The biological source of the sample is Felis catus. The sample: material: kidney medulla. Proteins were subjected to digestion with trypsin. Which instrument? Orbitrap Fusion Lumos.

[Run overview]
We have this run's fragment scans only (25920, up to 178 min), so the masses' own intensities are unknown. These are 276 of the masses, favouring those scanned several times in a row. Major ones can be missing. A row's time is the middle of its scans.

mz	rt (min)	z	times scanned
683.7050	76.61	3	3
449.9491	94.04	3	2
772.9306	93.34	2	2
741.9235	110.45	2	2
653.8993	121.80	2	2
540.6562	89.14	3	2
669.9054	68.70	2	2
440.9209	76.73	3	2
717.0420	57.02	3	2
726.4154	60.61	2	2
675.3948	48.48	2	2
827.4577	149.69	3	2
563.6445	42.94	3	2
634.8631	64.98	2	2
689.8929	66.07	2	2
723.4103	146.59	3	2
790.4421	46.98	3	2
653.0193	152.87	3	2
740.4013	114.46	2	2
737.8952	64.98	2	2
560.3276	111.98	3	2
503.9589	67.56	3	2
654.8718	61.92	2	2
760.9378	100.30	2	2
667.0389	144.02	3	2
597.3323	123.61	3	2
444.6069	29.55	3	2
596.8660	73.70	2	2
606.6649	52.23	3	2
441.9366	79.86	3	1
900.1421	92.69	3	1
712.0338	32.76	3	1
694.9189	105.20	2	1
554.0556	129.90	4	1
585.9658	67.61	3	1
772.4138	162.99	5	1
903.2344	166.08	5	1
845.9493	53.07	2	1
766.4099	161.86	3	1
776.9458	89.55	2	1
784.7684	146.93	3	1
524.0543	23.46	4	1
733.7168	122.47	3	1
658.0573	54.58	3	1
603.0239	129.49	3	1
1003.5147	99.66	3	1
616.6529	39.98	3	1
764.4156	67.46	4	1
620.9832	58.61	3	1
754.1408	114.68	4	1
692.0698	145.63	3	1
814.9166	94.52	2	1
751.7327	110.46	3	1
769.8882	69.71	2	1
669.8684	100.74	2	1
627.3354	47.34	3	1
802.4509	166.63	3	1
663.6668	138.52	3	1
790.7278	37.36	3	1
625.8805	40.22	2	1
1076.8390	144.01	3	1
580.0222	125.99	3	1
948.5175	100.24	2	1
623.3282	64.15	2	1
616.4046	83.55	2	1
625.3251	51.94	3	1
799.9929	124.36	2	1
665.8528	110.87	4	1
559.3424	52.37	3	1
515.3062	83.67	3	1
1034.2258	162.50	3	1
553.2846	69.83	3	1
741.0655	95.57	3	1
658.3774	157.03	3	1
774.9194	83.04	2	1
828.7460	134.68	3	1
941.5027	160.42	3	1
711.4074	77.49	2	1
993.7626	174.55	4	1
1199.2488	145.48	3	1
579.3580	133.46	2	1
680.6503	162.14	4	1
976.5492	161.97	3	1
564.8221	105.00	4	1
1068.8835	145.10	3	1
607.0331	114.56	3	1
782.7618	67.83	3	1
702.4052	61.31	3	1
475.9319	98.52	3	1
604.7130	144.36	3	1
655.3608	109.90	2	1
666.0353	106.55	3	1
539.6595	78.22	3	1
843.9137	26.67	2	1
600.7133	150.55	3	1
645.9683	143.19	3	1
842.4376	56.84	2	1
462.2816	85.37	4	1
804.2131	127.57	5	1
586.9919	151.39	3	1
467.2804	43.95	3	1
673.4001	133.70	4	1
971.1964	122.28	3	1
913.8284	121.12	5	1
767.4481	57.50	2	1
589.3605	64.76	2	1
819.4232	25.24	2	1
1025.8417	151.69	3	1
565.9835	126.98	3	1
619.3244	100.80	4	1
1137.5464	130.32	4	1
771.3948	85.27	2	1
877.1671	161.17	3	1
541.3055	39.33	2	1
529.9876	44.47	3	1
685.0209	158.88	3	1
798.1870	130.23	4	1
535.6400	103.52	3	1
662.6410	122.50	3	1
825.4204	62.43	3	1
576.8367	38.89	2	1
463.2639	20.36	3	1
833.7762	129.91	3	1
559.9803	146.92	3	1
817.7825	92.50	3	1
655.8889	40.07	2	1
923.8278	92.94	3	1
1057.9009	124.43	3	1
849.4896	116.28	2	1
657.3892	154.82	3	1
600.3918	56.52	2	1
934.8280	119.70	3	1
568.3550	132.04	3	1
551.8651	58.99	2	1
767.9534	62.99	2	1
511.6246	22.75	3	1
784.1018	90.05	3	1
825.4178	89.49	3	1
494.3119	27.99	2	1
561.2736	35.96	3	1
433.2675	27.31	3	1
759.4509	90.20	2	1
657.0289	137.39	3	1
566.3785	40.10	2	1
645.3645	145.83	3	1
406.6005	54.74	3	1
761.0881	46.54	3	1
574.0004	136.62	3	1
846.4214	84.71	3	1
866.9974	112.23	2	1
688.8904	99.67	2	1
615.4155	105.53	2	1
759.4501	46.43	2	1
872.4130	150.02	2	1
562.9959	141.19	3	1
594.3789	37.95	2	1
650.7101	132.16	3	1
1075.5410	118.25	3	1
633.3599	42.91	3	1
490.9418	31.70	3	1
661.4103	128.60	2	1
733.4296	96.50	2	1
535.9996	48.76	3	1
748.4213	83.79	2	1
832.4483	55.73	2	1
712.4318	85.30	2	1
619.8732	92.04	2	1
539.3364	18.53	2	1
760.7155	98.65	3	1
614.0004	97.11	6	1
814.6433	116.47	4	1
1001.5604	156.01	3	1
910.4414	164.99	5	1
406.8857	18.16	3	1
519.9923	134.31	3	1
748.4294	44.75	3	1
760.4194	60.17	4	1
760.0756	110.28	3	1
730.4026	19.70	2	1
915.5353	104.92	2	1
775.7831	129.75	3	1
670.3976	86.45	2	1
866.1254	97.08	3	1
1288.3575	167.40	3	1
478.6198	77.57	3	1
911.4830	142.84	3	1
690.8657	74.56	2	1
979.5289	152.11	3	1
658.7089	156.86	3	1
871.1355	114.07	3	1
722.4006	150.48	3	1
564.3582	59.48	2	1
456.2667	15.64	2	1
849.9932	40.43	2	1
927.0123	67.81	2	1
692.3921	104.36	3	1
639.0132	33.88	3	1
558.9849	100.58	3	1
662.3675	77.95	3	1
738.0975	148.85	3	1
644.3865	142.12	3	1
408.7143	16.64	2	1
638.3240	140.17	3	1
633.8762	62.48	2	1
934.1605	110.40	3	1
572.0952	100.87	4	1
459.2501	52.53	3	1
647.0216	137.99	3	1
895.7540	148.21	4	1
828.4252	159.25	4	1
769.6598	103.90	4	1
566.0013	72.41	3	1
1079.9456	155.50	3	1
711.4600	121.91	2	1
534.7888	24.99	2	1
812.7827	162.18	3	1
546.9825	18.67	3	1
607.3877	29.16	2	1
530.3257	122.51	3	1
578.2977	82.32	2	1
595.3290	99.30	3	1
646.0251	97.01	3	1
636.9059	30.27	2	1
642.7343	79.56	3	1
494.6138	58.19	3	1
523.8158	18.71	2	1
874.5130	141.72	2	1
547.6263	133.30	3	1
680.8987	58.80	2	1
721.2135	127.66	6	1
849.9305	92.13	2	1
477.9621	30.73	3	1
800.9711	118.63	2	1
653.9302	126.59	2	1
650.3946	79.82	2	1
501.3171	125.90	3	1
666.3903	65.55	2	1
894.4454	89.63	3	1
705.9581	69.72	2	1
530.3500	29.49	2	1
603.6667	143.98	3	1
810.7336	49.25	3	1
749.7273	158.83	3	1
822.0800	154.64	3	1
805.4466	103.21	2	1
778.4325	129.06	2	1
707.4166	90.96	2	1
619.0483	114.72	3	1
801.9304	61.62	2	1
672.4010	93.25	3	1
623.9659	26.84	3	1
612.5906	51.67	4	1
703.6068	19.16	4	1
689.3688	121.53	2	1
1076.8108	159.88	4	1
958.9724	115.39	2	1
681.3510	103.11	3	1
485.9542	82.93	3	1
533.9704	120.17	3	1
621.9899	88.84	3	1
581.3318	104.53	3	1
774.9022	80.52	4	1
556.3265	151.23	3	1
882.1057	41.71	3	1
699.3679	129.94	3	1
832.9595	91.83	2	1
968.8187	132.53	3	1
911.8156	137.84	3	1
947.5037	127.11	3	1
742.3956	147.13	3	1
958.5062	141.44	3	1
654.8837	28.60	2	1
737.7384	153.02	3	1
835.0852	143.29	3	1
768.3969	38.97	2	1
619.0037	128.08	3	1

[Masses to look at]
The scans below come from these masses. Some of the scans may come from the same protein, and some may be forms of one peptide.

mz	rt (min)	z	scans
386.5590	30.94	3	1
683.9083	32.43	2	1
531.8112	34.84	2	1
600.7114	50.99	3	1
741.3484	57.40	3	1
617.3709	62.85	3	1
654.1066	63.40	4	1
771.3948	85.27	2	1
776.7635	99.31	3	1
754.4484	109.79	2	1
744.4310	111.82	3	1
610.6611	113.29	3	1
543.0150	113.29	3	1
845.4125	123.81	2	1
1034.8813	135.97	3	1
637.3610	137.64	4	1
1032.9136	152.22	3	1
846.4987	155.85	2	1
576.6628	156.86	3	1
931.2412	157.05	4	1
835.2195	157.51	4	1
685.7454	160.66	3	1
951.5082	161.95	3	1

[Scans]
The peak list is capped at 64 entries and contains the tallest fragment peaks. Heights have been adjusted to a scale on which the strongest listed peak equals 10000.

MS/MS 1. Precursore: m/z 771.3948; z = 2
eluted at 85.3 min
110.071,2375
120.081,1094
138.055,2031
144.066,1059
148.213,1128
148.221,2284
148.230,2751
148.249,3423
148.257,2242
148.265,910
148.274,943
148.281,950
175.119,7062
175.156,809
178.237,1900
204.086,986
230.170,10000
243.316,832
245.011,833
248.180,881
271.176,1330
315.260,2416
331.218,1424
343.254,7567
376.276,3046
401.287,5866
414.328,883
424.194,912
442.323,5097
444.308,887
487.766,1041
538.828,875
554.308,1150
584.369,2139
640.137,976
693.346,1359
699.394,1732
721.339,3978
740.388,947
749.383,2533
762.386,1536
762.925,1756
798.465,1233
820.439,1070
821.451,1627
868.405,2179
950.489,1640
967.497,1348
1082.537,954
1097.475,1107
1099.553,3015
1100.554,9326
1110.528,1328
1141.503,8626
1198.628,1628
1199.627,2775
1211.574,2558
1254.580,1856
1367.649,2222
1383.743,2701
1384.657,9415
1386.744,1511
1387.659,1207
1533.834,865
Assigned peaks: {"175.119": "y1", "401.287": "y3", "821.451": "y7", "950.489": "y8", "1110.528": "y9", "1211.574": "y10", "331.218": "b1", "721.339": "b4", "868.405": "b5", "1141.503": "b8", "1254.580": "b9", "271.176": "y2-NH3", "693.346": "a4", "762.386": "prec-H2O++", "120.081": "imm. F", "230.170": "cleaved tag"}
Top candidate: [TMT6plex]-TTC[Carbamidomethyl]EFTGDILR (0.99)
Source protein: Vacuolar proton pump subunit B (ATP6V1B1, A0ABI7XNK7)

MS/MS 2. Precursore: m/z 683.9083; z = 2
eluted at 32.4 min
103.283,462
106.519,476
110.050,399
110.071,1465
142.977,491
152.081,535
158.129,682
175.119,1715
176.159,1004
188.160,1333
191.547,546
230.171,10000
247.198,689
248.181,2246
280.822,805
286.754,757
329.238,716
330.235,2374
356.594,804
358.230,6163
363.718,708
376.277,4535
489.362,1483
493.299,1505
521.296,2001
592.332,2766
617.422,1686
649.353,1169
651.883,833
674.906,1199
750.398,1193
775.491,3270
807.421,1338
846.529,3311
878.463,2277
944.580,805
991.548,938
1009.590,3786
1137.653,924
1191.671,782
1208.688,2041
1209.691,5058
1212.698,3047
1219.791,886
Assigned peaks: {"376.277": "y1", "489.362": "y2", "617.422": "y4", "775.491": "y6", "846.529": "y7", "1009.590": "y8", "358.230": "b1", "521.296": "b2", "592.332": "b3", "649.353": "b4", "750.398": "b5", "807.421": "b6", "878.463": "b7", "991.548": "b8", "330.235": "a1", "493.299": "a2", "674.906": "prec-H2O++", "230.171": "cleaved tag"}
Top candidate: [TMT6plex]-QYAGTGALK[TMT6plex] (0.99)
Source protein: Phosphatidylinositol-3-phosphatase SAC1 (SACM1L, A0ABI8ALI2)

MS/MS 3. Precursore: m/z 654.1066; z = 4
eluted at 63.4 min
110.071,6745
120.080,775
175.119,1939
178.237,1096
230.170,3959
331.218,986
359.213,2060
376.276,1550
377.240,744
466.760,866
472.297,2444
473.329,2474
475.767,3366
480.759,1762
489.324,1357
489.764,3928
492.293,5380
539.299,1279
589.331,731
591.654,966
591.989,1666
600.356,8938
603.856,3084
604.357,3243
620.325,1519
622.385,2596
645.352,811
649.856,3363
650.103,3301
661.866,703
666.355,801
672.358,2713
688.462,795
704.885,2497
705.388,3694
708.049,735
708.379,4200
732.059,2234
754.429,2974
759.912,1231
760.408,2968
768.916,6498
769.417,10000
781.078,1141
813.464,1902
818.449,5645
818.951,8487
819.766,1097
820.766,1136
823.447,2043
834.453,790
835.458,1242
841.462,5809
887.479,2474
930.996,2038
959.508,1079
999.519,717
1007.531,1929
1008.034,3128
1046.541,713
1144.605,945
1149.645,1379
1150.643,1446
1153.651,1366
Assigned peaks: {"175.119": "y1", "492.293": "y4", "603.856": "y8++", "704.885": "y10++", "768.916": "y11++", "818.449": "y12++", "591.654": "y13+++", "1007.531": "y16++", "359.213": "b1", "472.297": "b2", "600.356": "b3", "754.429": "b5", "841.462": "b6", "489.764": "b7++", "539.299": "b8++", "708.049": "b15+++", "759.912": "y11-H2O++", "760.408": "y11-NH3++", "823.447": "b6-H2O", "480.759": "b7-H2O++", "331.218": "a1", "813.464": "a6", "649.856": "prec-NH3++++", "110.071": "imm. H", "120.080": "imm. F", "230.170": "cleaved tag", "591.989": "y13+++ M+1", "604.357": "y8++ M+1", "650.103": "prec-NH3++++ M+1", "705.388": "y10++ M+1", "769.417": "y11++ M+1", "818.951": "y12++ M+1", "1008.034": "y16++ M+1"}
Top candidate: [TMT6plex]-ELQPGSHVQSDK[TMT6plex]EIDAFVR (0.99)
Source protein: Choline dehydrogenase (CHDH, A0ABI7ZAN6)

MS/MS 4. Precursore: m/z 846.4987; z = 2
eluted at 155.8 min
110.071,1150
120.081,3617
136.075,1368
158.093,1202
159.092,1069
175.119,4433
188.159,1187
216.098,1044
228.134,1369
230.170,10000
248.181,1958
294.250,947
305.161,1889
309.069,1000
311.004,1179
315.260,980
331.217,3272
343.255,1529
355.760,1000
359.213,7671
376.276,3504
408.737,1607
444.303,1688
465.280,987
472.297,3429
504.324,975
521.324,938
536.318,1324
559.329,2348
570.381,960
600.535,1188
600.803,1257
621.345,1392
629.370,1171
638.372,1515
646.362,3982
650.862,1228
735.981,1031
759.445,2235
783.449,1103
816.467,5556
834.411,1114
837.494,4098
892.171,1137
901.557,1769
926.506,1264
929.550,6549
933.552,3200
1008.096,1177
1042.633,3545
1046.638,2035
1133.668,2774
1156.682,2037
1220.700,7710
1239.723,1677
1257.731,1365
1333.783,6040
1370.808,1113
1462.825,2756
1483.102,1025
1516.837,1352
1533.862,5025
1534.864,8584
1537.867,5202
Assigned peaks: {"175.119": "y1", "536.318": "y4", "933.552": "y8", "1046.638": "y9", "1133.668": "y10", "1220.700": "y11", "1333.783": "y12", "359.213": "b1", "472.297": "b2", "559.329": "b3", "646.362": "b4", "759.445": "b5", "816.467": "b6", "929.550": "b7", "1042.633": "b8", "1156.682": "b9", "1257.731": "b10", "1370.808": "b11", "158.093": "y1-NH3", "305.161": "y2-NH3", "1239.723": "b10-H2O", "331.217": "a1", "444.303": "a2", "901.557": "a7", "837.494": "prec-H2O++", "216.098": "int. NT", "228.134": "int. LN", "120.081": "imm. F", "230.170": "cleaved tag"}
Top candidate: [TMT6plex]-ELSSLGLLNTLFR (0.99)
Source protein: MYB binding protein 1a (MYBBP1A, A0ABI8AC58)

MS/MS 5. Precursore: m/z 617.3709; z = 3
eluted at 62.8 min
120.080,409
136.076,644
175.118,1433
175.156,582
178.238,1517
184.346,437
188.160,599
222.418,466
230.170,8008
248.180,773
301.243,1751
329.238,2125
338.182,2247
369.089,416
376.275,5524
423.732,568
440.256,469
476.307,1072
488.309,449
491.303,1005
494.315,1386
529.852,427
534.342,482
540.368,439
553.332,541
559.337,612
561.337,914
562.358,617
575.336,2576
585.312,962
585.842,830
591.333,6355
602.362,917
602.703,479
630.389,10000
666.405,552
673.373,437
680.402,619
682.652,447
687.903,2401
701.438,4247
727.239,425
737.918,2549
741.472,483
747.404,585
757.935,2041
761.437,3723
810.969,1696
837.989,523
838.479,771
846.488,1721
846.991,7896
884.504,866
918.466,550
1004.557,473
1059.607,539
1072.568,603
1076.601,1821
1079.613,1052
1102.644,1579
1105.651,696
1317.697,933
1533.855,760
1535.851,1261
Assigned peaks: {"376.275": "y1", "491.303": "y2", "701.438": "y4", "529.852": "y5++", "630.389": "y8++", "687.903": "y9++", "761.437": "y10++", "329.238": "b1", "476.307": "b2", "591.333": "b3", "575.336": "b7++", "680.402": "b9++", "737.918": "b10++", "301.243": "a1", "559.337": "int. GSGK[TMT6plex]", "120.080": "imm. F", "230.170": "cleaved tag"}
Top candidate: [TMT6plex]-VFN[Deamidated]GSGK[TMT6plex]PIDK[TMT6plex] (0.99)
Source protein: Vacuolar proton pump subunit B (ATP6V1B1, A0ABI7XNK7)

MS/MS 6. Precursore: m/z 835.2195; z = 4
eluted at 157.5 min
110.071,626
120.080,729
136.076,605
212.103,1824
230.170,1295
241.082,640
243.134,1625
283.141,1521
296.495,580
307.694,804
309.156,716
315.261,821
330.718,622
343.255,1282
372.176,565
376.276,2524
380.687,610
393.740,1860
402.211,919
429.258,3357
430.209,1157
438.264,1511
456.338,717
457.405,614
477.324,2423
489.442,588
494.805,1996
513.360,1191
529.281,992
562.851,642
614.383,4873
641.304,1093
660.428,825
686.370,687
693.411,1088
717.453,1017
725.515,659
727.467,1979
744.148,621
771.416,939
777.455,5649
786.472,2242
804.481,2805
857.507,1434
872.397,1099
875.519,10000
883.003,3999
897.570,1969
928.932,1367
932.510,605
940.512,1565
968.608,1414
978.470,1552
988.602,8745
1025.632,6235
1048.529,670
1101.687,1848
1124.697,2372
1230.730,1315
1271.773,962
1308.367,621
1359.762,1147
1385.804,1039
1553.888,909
Assigned peaks: {"376.276": "y1", "477.324": "y2", "614.383": "y3", "307.694": "y3++", "727.467": "y4", "897.570": "y6", "968.608": "y7", "1025.632": "y8", "1124.697": "y9", "562.851": "y9++", "1271.773": "y10", "1385.804": "y11", "693.411": "y11++", "1553.888": "y13", "777.455": "y13++", "883.003": "y15++", "940.512": "y16++", "343.255": "b1", "456.338": "b2", "513.360": "b3", "660.428": "b4", "717.453": "b5", "804.481": "b6", "875.519": "b7", "988.602": "b8", "1101.687": "b9", "1230.730": "b10", "1359.762": "b11", "786.472": "b6-H2O", "857.507": "b7-H2O", "315.261": "a1", "212.103": "int. PN", "243.134": "int. LE", "283.141": "int. NPA", "309.156": "int. PNP", "372.176": "int. LEE", "430.209": "int. PANF", "641.304": "int. PNPANF", "110.071": "imm. H", "120.080": "imm. F", "230.170": "cleaved tag"}
Top candidate: [TMT6plex]-IIGFGSALLEEVDPNPANFVGAGIIHTK[TMT6plex] (0.99)
Source protein: AP-2 complex subunit alpha (AP2A2, A0ABI7W592)

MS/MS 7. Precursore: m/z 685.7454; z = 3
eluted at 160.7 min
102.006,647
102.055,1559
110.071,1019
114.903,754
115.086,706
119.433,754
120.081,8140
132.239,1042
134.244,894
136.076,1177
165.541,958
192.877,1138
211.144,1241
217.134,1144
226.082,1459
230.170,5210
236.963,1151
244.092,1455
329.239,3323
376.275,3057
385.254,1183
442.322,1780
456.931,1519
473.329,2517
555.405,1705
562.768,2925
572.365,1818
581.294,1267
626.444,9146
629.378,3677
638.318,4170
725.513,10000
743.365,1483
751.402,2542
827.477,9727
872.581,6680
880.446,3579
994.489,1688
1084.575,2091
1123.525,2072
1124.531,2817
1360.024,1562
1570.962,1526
Assigned peaks: {"385.254": "y3", "629.378": "y5", "827.477": "y7", "1084.575": "y9", "329.239": "b1", "442.322": "b2", "555.405": "b3", "626.444": "b4", "725.513": "b5", "872.581": "b6", "211.144": "int. LP", "102.055": "imm. E", "120.081": "imm. F", "230.170": "cleaved tag"}
Top candidate: [TMT6plex]-VLLAVFVEQPTPFLPR (0.99)
Source protein: procollagen-lysine 5-dioxygenase (PLOD3, A0ABI7W8X2)

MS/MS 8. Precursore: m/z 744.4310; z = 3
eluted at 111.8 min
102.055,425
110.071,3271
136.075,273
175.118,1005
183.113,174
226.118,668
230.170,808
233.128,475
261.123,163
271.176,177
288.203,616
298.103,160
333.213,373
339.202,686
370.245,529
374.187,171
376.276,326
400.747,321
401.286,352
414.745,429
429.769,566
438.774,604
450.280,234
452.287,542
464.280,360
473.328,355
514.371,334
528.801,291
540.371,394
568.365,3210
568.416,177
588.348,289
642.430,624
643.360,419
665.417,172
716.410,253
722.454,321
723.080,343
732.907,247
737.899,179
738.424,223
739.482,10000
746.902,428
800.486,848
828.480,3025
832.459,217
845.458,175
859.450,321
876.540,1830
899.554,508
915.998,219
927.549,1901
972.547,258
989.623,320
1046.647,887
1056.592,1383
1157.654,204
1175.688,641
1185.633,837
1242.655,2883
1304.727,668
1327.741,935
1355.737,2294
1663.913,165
Assigned peaks: -
Top candidate: no reliable match

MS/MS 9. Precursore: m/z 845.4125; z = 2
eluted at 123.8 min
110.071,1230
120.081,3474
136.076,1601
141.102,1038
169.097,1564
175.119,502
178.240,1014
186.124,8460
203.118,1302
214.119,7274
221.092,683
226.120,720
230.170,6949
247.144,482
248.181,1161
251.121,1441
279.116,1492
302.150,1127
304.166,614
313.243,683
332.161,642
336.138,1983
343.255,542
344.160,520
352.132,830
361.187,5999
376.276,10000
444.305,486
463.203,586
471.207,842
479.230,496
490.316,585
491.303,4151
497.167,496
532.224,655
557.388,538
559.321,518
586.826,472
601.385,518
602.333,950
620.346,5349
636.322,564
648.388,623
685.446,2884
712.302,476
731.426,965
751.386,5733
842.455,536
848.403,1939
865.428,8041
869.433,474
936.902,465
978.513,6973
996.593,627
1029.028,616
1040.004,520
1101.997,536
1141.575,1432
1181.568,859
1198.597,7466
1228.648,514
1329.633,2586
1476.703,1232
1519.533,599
Assigned peaks: {"376.276": "y1", "491.303": "y2", "620.346": "y3", "751.386": "y4", "865.428": "y5", "978.513": "y6", "1141.575": "y7", "1198.597": "y8", "1329.633": "y9", "1476.703": "y10", "214.119": "b2", "361.187": "b3", "602.333": "y3-H2O", "848.403": "y5-NH3", "1181.568": "y8-NH3", "344.160": "b3-NH3", "532.224": "b5-NH3", "186.124": "a2", "221.092": "int. GY", "247.144": "int. VF", "251.121": "int. FM-CO", "279.116": "int. FM", "336.138": "int. FMG", "352.132": "int. MGY", "120.081": "imm. F", "136.076": "imm. Y", "230.170": "cleaved tag"}
Top candidate: NVFMGYLNMEDK[TMT6plex] (0.99)
Source protein: Long-chain-fatty-acid--CoA ligase ACSBG1 (ACSBG1, A0ABI7Z3X1)

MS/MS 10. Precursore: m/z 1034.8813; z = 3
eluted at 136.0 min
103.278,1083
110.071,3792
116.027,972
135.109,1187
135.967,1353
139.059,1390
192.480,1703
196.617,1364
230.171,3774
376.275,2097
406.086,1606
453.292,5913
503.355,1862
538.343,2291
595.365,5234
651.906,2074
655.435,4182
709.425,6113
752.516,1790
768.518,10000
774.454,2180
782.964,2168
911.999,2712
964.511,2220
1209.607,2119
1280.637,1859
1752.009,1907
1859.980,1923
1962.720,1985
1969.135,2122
Assigned peaks: {"376.275": "y1", "964.511": "y7", "1209.607": "y10", "1280.637": "y11", "655.435": "b5", "768.518": "b6", "453.292": "b7++", "538.343": "b9++", "595.365": "b10++", "651.906": "b11++", "709.425": "b12++", "782.964": "b13++", "911.999": "b15++", "774.454": "b13-NH3++", "110.071": "imm. H", "230.171": "cleaved tag"}
Top candidate: [TMT6plex]-VVAGVLHLGNIDFEEAGSTSGGC[Carbamidomethyl]NLK[TMT6plex] (0.90)
Source protein: Unconventional myosin-VI (MYO6, A0ABI7XDY8)

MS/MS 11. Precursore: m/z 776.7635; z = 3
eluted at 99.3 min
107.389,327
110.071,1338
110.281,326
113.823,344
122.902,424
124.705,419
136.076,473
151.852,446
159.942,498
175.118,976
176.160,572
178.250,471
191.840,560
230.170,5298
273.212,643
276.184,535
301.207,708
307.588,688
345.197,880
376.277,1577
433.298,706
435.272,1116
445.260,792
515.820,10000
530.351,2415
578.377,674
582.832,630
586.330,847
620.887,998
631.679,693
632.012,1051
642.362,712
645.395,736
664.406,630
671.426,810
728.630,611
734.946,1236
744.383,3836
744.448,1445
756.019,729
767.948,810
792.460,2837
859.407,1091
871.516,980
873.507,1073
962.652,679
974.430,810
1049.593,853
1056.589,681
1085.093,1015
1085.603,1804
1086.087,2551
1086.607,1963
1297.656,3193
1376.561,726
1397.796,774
Assigned peaks: {"175.118": "y1", "435.272": "y3", "744.383": "y6", "859.407": "y7", "974.430": "y8", "1297.656": "y11", "301.207": "b1", "445.260": "b3", "515.820": "b6++", "620.887": "b8++", "734.946": "b10++", "792.460": "b11++", "273.212": "a1", "110.071": "imm. H", "230.170": "cleaved tag"}
Top candidate: [TMT6plex]-AGSLK[TMT6plex]DPLLDDHGDFIR at M+1 (0.99)
Source protein: Unconventional myosin-VI (MYO6, A0ABI7XDY8)

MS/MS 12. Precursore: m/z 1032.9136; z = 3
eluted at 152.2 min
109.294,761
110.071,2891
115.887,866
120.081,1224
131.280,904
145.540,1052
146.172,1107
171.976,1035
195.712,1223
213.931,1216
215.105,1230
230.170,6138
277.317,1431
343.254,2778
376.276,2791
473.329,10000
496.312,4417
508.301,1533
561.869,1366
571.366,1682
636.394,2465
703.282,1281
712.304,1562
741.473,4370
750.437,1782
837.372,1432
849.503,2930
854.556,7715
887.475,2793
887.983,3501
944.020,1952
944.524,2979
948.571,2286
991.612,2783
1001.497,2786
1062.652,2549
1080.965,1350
Assigned peaks: {"376.276": "y1", "473.329": "y2", "636.394": "y3", "750.437": "y4", "849.503": "y5", "948.571": "y6", "343.254": "b1", "571.366": "b3", "741.473": "b5", "854.556": "b6", "991.612": "b7", "496.312": "b7++", "1062.652": "b8", "887.475": "b15++", "944.020": "b16++", "110.071": "imm. H", "230.170": "cleaved tag", "887.983": "b15++ M+1", "944.524": "b16++ M+1"}
Top candidate: [TMT6plex]-LVEGILHAPEAGWGNLVYVVNYPK[TMT6plex] (0.99)
Source protein: TAR DNA-binding protein 43 (TARDBP, A0ABI8AKF2)

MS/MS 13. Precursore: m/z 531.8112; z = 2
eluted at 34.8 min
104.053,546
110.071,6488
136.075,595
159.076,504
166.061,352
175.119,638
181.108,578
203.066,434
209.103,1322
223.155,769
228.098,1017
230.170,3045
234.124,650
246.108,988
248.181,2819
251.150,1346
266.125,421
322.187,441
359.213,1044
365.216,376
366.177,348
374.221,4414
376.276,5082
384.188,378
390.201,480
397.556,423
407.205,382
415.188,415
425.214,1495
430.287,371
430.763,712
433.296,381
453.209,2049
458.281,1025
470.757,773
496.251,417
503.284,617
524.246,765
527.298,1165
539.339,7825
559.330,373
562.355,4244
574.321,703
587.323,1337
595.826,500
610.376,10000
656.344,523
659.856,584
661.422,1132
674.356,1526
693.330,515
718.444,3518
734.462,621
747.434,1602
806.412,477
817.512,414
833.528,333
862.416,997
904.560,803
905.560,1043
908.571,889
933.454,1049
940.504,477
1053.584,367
Assigned peaks: {"376.276": "y1", "562.355": "y2", "661.422": "y3", "718.444": "y4", "817.512": "y5", "159.076": "b2", "246.108": "b3", "228.098": "b3-H2O", "384.188": "b5-H2O", "230.170": "cleaved tag"}
Top candidate: TGSVGVWK[TMT6plex] (0.99)
Source protein: Transporter (SLC6A18, A0ABI7VSZ6)

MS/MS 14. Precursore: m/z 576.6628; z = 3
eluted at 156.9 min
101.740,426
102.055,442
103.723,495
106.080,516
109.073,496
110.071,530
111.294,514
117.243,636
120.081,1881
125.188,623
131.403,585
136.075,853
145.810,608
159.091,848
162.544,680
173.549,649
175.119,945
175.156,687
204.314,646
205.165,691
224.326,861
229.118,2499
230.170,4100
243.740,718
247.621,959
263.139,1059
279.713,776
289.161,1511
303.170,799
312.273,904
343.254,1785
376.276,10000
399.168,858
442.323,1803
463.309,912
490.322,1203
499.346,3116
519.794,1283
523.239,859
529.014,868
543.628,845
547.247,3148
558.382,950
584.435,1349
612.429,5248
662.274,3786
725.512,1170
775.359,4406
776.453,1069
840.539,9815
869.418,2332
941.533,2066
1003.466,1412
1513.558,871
Assigned peaks: {"175.119": "y1", "289.161": "y2", "547.247": "y4", "662.274": "y5", "775.359": "y6", "1003.466": "y8", "343.254": "b1", "442.323": "b2", "499.346": "b3", "612.429": "b4", "725.512": "b5", "840.539": "b6", "584.435": "a4", "229.118": "int. LD", "102.055": "imm. E", "230.170": "cleaved tag"}
Top candidate: [TMT6plex]-LVGILDILDEENR (0.99)
Source protein: Unconventional myosin-VI (MYO6, A0ABI7XDY8)

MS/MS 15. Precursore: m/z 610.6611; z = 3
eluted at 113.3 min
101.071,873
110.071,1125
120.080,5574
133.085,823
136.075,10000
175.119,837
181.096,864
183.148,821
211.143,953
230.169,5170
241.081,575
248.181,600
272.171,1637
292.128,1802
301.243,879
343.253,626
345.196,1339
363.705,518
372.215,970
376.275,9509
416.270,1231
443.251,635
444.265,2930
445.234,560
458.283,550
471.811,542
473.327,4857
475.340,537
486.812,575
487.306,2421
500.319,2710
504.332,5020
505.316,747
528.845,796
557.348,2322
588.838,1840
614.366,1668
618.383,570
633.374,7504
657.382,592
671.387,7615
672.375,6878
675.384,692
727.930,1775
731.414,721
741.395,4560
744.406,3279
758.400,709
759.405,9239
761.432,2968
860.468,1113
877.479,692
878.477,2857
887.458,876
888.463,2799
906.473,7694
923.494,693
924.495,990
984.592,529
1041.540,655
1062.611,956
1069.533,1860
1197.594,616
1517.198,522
Assigned peaks: {"376.275": "y1", "504.332": "y2", "633.374": "y3", "761.432": "y4", "924.495": "y5", "345.196": "b1", "444.265": "b2", "557.348": "b3", "672.375": "b4", "759.405": "b5", "906.473": "b6", "1069.533": "b7", "1197.594": "b8", "487.306": "y2-NH3", "744.406": "y4-NH3", "372.215": "y4-H2O++", "741.395": "b5-H2O", "888.463": "b6-H2O", "416.270": "a2", "731.414": "a5", "878.477": "a6", "1041.540": "a7", "292.128": "int. YQ", "101.071": "imm. Q", "120.080": "imm. F", "136.075": "imm. Y", "230.169": "cleaved tag"}
Top candidate: [TMT6plex]-DVIDSFYQEQK[TMT6plex] (0.99)
Source protein: Long-chain-fatty-acid--CoA ligase ACSBG1 (ACSBG1, A0ABI7Z3X1)

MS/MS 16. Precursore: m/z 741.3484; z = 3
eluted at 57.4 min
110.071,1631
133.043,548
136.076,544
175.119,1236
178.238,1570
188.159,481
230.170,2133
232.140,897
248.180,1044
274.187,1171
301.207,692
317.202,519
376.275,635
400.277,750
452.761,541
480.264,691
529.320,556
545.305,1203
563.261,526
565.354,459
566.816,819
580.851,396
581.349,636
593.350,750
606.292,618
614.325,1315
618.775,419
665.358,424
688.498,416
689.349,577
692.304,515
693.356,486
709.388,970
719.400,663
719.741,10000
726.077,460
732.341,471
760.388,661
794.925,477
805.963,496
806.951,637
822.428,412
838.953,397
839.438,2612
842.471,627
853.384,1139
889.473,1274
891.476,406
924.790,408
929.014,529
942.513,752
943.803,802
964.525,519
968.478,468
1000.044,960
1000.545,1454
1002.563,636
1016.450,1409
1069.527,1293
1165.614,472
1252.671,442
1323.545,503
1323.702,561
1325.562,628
Assigned peaks: {"175.119": "y1", "232.140": "y2", "614.325": "y6", "839.438": "y8", "968.478": "y9", "1069.527": "y10", "693.356": "b3", "853.384": "b4", "1016.450": "b5", "692.304": "b8++", "618.775": "b7-H2O++", "665.358": "a3", "110.071": "imm. H", "133.043": "imm. C(cam)", "136.076": "imm. Y", "230.170": "cleaved tag"}
Top candidate: [TMT6plex]-YNWC[Carbamidomethyl]YHTEPQPGLDGR (0.99)
Source protein: Choline dehydrogenase (CHDH, A0ABI7ZAN6)

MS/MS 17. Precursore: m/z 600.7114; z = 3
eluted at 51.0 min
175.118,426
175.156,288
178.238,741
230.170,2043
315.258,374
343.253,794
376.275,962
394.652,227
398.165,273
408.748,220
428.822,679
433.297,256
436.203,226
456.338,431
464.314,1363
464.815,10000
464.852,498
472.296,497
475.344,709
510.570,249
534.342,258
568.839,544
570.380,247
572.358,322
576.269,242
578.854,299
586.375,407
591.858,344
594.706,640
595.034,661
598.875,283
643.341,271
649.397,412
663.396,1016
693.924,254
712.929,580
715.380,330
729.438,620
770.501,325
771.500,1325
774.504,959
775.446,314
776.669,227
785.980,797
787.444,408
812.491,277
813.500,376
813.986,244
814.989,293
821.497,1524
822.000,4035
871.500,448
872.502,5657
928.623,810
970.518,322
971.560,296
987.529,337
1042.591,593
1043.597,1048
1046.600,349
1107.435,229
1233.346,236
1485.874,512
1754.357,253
Assigned peaks: {"376.275": "y1", "475.344": "y2", "775.446": "y5", "872.502": "y6", "987.529": "y7", "729.438": "y9++", "343.253": "b1", "456.338": "b2", "928.623": "b4", "464.815": "b4++", "598.875": "b7++", "663.396": "b8++", "712.929": "b9++", "586.375": "y3-H2O", "315.258": "a1", "594.706": "prec-H2O+++", "595.034": "prec-NH3+++", "398.165": "int. PGNE", "230.170": "cleaved tag"}
Top candidate: [TMT6plex]-LLK[TMT6plex]DPGNEVK[TMT6plex] (0.99)
Source protein: Enoyl-CoA delta isomerase 2 (ECI2, A0ABI8A1W1)

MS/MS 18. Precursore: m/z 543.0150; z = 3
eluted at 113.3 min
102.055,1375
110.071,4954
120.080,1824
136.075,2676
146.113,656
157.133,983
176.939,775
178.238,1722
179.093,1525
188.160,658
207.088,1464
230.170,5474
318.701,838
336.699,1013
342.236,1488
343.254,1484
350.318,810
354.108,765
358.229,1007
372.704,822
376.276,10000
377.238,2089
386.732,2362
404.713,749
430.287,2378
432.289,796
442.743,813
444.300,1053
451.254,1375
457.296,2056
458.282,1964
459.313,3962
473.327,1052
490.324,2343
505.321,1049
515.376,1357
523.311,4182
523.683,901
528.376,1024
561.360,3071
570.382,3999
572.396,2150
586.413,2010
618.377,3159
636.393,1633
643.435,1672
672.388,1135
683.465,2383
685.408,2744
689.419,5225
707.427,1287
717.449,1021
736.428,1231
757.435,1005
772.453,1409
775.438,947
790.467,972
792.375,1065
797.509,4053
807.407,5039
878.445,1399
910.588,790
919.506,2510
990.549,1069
Assigned peaks: {"376.276": "y1", "618.377": "y3", "717.449": "y4", "358.229": "b1", "457.296": "b2", "570.382": "b3", "683.465": "b4", "797.509": "b5", "910.588": "b6", "230.170": "cleaved tag"}
Top candidate: [TMT6plex]-QVIINLVNQK[TMT6plex] (0.99)
Source protein: Phosphatidylinositol-3-phosphatase SAC1 (SACM1L, A0ABI8ALI2)

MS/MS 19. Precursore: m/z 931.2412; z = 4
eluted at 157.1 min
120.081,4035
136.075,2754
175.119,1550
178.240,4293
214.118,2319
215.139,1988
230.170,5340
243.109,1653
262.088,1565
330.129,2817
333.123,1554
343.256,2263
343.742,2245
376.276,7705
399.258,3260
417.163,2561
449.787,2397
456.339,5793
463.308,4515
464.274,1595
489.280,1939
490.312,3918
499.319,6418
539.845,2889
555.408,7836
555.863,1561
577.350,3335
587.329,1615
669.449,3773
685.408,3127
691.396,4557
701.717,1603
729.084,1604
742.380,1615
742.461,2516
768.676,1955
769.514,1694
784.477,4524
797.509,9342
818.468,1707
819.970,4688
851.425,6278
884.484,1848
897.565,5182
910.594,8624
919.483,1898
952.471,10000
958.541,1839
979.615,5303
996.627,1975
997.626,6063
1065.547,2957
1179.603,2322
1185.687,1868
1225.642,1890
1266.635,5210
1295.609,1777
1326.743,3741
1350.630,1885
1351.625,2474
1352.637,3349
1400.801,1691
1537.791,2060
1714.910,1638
Assigned peaks: {"376.276": "y1", "463.308": "y2", "577.350": "y3", "691.396": "y4", "851.425": "y5", "952.471": "y6", "1065.547": "y7", "1179.603": "y8", "1266.635": "y9", "1537.791": "y12", "343.256": "b1", "456.339": "b2", "555.408": "b3", "669.449": "b4", "797.509": "b5", "910.594": "b6", "997.626": "b7", "1326.743": "b10", "979.615": "b7-H2O", "769.514": "a5", "214.118": "int. VN", "215.139": "int. LT", "243.109": "int. NQ", "262.088": "int. TC[Carbamidomethyl]", "330.129": "int. VDD", "333.123": "int. TC[Carbamidomethyl]A", "417.163": "int. SVDD", "230.170": "cleaved tag"}
Top candidate: [TMT6plex]-ILVNQLSVDDVNVLTC[Carbamidomethyl]ATGTLSNLTC[Carbamidomethyl]NNSK[TMT6plex] (0.99)
Source protein: Junction plakoglobin (JUP, A0ABI8A071)

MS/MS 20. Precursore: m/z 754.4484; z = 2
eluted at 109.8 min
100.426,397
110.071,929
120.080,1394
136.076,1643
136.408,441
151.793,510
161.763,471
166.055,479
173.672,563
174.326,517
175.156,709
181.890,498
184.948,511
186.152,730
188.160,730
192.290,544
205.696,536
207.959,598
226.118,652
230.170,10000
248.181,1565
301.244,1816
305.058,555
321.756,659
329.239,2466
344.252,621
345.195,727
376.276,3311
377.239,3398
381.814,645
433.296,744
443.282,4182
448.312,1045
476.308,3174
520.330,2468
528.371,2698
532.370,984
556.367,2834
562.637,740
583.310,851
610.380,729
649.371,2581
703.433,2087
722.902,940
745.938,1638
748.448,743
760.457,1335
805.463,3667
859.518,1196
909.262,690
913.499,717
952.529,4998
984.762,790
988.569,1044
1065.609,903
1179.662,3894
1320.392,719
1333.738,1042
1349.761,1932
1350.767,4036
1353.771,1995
Assigned peaks: {"376.276": "y1", "433.296": "y2", "520.330": "y3", "649.371": "y4", "748.448": "y5", "805.463": "y6", "952.529": "y7", "1065.609": "y8", "1179.662": "y9", "329.239": "b1", "443.282": "b2", "556.367": "b3", "703.433": "b4", "760.457": "b5", "859.518": "b6", "988.569": "b7", "301.244": "a1", "528.371": "a3", "745.938": "prec-NH3++", "120.080": "imm. F", "230.170": "cleaved tag"}
Top candidate: [TMT6plex]-VNIFGVESGK[TMT6plex] (0.99)
Source protein: Superkiller complex protein 8 (WDR61, A0ABI7Z344)

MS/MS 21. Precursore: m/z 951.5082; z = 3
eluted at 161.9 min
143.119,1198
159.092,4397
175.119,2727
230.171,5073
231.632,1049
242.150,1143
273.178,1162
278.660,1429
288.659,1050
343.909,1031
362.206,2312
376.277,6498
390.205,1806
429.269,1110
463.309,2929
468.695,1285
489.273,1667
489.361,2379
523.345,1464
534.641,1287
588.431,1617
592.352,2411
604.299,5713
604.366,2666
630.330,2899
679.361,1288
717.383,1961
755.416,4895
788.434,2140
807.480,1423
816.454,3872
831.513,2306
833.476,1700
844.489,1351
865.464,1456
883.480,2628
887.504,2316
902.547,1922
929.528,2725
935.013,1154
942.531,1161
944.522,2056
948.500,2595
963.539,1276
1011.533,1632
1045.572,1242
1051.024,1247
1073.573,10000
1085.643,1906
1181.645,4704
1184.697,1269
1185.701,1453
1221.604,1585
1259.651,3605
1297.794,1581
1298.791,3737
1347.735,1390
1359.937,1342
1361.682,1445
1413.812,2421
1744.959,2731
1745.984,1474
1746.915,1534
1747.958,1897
Assigned peaks: {"376.277": "y1", "463.309": "y2", "592.352": "y3", "755.416": "y4", "883.480": "y5", "1011.533": "y6", "1181.645": "y8", "788.434": "b5", "887.504": "b6", "944.522": "b7", "1073.573": "b8", "1259.651": "b9", "865.464": "y5-H2O", "1045.572": "a8", "159.092": "imm. W", "230.171": "cleaved tag"}
Top candidate: [TMT6plex]-TLEQSVGEWLEAVGLQQYESK[TMT6plex] (0.99)
Source protein: Ankyrin repeat and sterile alpha motif domain containing 1A (ANKS1A, A0ABI8A7W1)

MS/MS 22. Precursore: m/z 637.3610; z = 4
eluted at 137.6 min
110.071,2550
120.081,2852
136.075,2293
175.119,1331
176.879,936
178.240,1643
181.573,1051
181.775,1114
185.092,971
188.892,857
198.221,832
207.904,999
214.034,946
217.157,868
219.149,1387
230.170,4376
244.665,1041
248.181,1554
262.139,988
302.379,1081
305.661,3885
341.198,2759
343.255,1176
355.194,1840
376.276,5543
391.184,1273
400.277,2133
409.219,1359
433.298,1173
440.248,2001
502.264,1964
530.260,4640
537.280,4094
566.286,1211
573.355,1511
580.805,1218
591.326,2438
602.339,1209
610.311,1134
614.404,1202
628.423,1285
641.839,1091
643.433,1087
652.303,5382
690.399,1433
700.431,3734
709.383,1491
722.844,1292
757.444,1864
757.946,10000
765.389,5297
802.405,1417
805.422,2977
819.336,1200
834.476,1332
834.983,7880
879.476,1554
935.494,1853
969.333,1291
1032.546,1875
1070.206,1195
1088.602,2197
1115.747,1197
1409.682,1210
Assigned peaks: {"175.119": "y1", "409.219": "y3", "537.280": "y4", "652.303": "y5", "765.389": "y6", "935.494": "y8", "1032.546": "y9", "400.277": "b2", "614.404": "b4", "700.431": "b9++", "757.946": "b10++", "834.983": "b12++", "120.081": "imm. F", "230.170": "cleaved tag"}
Top candidate: [TMT6plex]-AVLTVVK[TMT6plex]DDDPGILDQFSR (0.99)
Source protein: A-kinase anchor protein 2 C-terminal domain-containing protein (PALM2AKAP2, A0ABI7WIE6)

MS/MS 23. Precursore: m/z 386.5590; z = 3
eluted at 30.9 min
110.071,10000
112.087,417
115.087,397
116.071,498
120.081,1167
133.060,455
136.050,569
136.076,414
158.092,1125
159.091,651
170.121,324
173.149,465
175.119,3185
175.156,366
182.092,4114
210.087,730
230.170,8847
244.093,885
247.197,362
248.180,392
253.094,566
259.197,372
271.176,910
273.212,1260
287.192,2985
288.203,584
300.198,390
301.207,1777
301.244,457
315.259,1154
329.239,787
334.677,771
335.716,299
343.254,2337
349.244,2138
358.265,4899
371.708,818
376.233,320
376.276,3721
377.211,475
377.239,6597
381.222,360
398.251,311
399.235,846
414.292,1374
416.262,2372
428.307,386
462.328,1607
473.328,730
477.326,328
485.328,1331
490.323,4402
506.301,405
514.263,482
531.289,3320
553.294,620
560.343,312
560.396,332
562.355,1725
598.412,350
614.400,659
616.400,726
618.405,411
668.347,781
Assigned peaks: {"175.119": "y1", "288.203": "y2", "416.262": "y3", "531.289": "y4", "668.347": "y5", "334.677": "y5++", "377.239": "b1", "490.323": "b2", "371.708": "b4++", "158.092": "y1-NH3", "271.176": "y2-NH3", "398.251": "y3-H2O", "399.235": "y3-NH3", "514.263": "y4-NH3", "349.244": "a1", "462.328": "a2", "244.093": "int. DQ", "253.094": "int. HD", "110.071": "imm. H", "112.087": "imm. R-NH3", "120.081": "imm. F", "230.170": "cleaved tag"}
Top candidate: [TMT6plex]-FLHDQLR (0.99)
Source protein: Small glutamine-rich tetratricopeptide repeat-containing protein alpha (SGTA, M3WN94)

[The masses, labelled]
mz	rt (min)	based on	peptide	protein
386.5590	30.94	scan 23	[TMT6plex]-FLHDQLR	SGTA
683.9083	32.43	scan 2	[TMT6plex]-QYAGTGALK[TMT6plex]	SACM1L
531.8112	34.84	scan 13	TGSVGVWK[TMT6plex]	SLC6A18
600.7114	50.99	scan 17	[TMT6plex]-LLK[TMT6plex]DPGNEVK[TMT6plex]	ECI2
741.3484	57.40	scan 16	[TMT6plex]-YNWC[Carbamidomethyl]YHTEPQPGLDGR	CHDH
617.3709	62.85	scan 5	[TMT6plex]-VFN[Deamidated]GSGK[TMT6plex]PIDK[TMT6plex]	ATP6V1B1
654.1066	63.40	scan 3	[TMT6plex]-ELQPGSHVQSDK[TMT6plex]EIDAFVR	CHDH
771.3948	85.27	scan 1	[TMT6plex]-TTC[Carbamidomethyl]EFTGDILR	ATP6V1B1
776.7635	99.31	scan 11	[TMT6plex]-AGSLK[TMT6plex]DPLLDDHGDFIR at M+1	MYO6
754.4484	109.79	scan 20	[TMT6plex]-VNIFGVESGK[TMT6plex]	WDR61
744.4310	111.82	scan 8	unassigned	-
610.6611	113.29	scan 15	[TMT6plex]-DVIDSFYQEQK[TMT6plex]	ACSBG1
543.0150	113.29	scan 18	[TMT6plex]-QVIINLVNQK[TMT6plex]	SACM1L
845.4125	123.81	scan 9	NVFMGYLNMEDK[TMT6plex]	ACSBG1
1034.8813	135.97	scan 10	[TMT6plex]-VVAGVLHLGNIDFEEAGSTSGGC[Carbamidomethyl]NLK[TMT6plex]	MYO6
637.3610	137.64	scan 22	[TMT6plex]-AVLTVVK[TMT6plex]DDDPGILDQFSR	PALM2AKAP2
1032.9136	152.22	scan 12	[TMT6plex]-LVEGILHAPEAGWGNLVYVVNYPK[TMT6plex]	TARDBP
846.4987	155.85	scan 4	[TMT6plex]-ELSSLGLLNTLFR	MYBBP1A
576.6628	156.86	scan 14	[TMT6plex]-LVGILDILDEENR	MYO6
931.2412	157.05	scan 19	[TMT6plex]-ILVNQLSVDDVNVLTC[Carbamidomethyl]ATGTLSNLTC[Carbamidomethyl]NNSK[TMT6plex]	JUP
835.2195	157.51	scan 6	[TMT6plex]-IIGFGSALLEEVDPNPANFVGAGIIHTK[TMT6plex]	AP2A2
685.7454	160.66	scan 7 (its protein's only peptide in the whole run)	[TMT6plex]-VLLAVFVEQPTPFLPR	PLOD3 (rests on one peptide)
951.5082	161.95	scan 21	[TMT6plex]-TLEQSVGEWLEAVGLQQYESK[TMT6plex]	ANKS1A

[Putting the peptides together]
- Scans 1 and 5: 2 peptides of Vacuolar proton pump subunit B (ATP6V1B1, A0ABI7XNK7). These scans cover residues 104-114 and 125-135 of its 513 residues.
- Scans 2 and 18: 2 peptides of Phosphatidylinositol-3-phosphatase SAC1 (SACM1L, A0ABI8ALI2). These scans cover residues 302-311 and 448-456 of its 587 residues.
- Scans 3 and 16: 2 peptides of Choline dehydrogenase (CHDH, A0ABI7ZAN6). These scans cover residues 133-148 and 515-533 of its 624 residues.
- Scans 9 and 15: 2 peptides of Long-chain-fatty-acid--CoA ligase ACSBG1 (ACSBG1, A0ABI7Z3X1). These scans cover residues 592-603 and 781-791 of its 792 residues.
- Scans 10, 11 and 14: 3 peptides of Unconventional myosin-VI (MYO6, A0ABI7XDY8). These scans cover residues 303-319, 340-365 and 522-534 of its 1294 residues.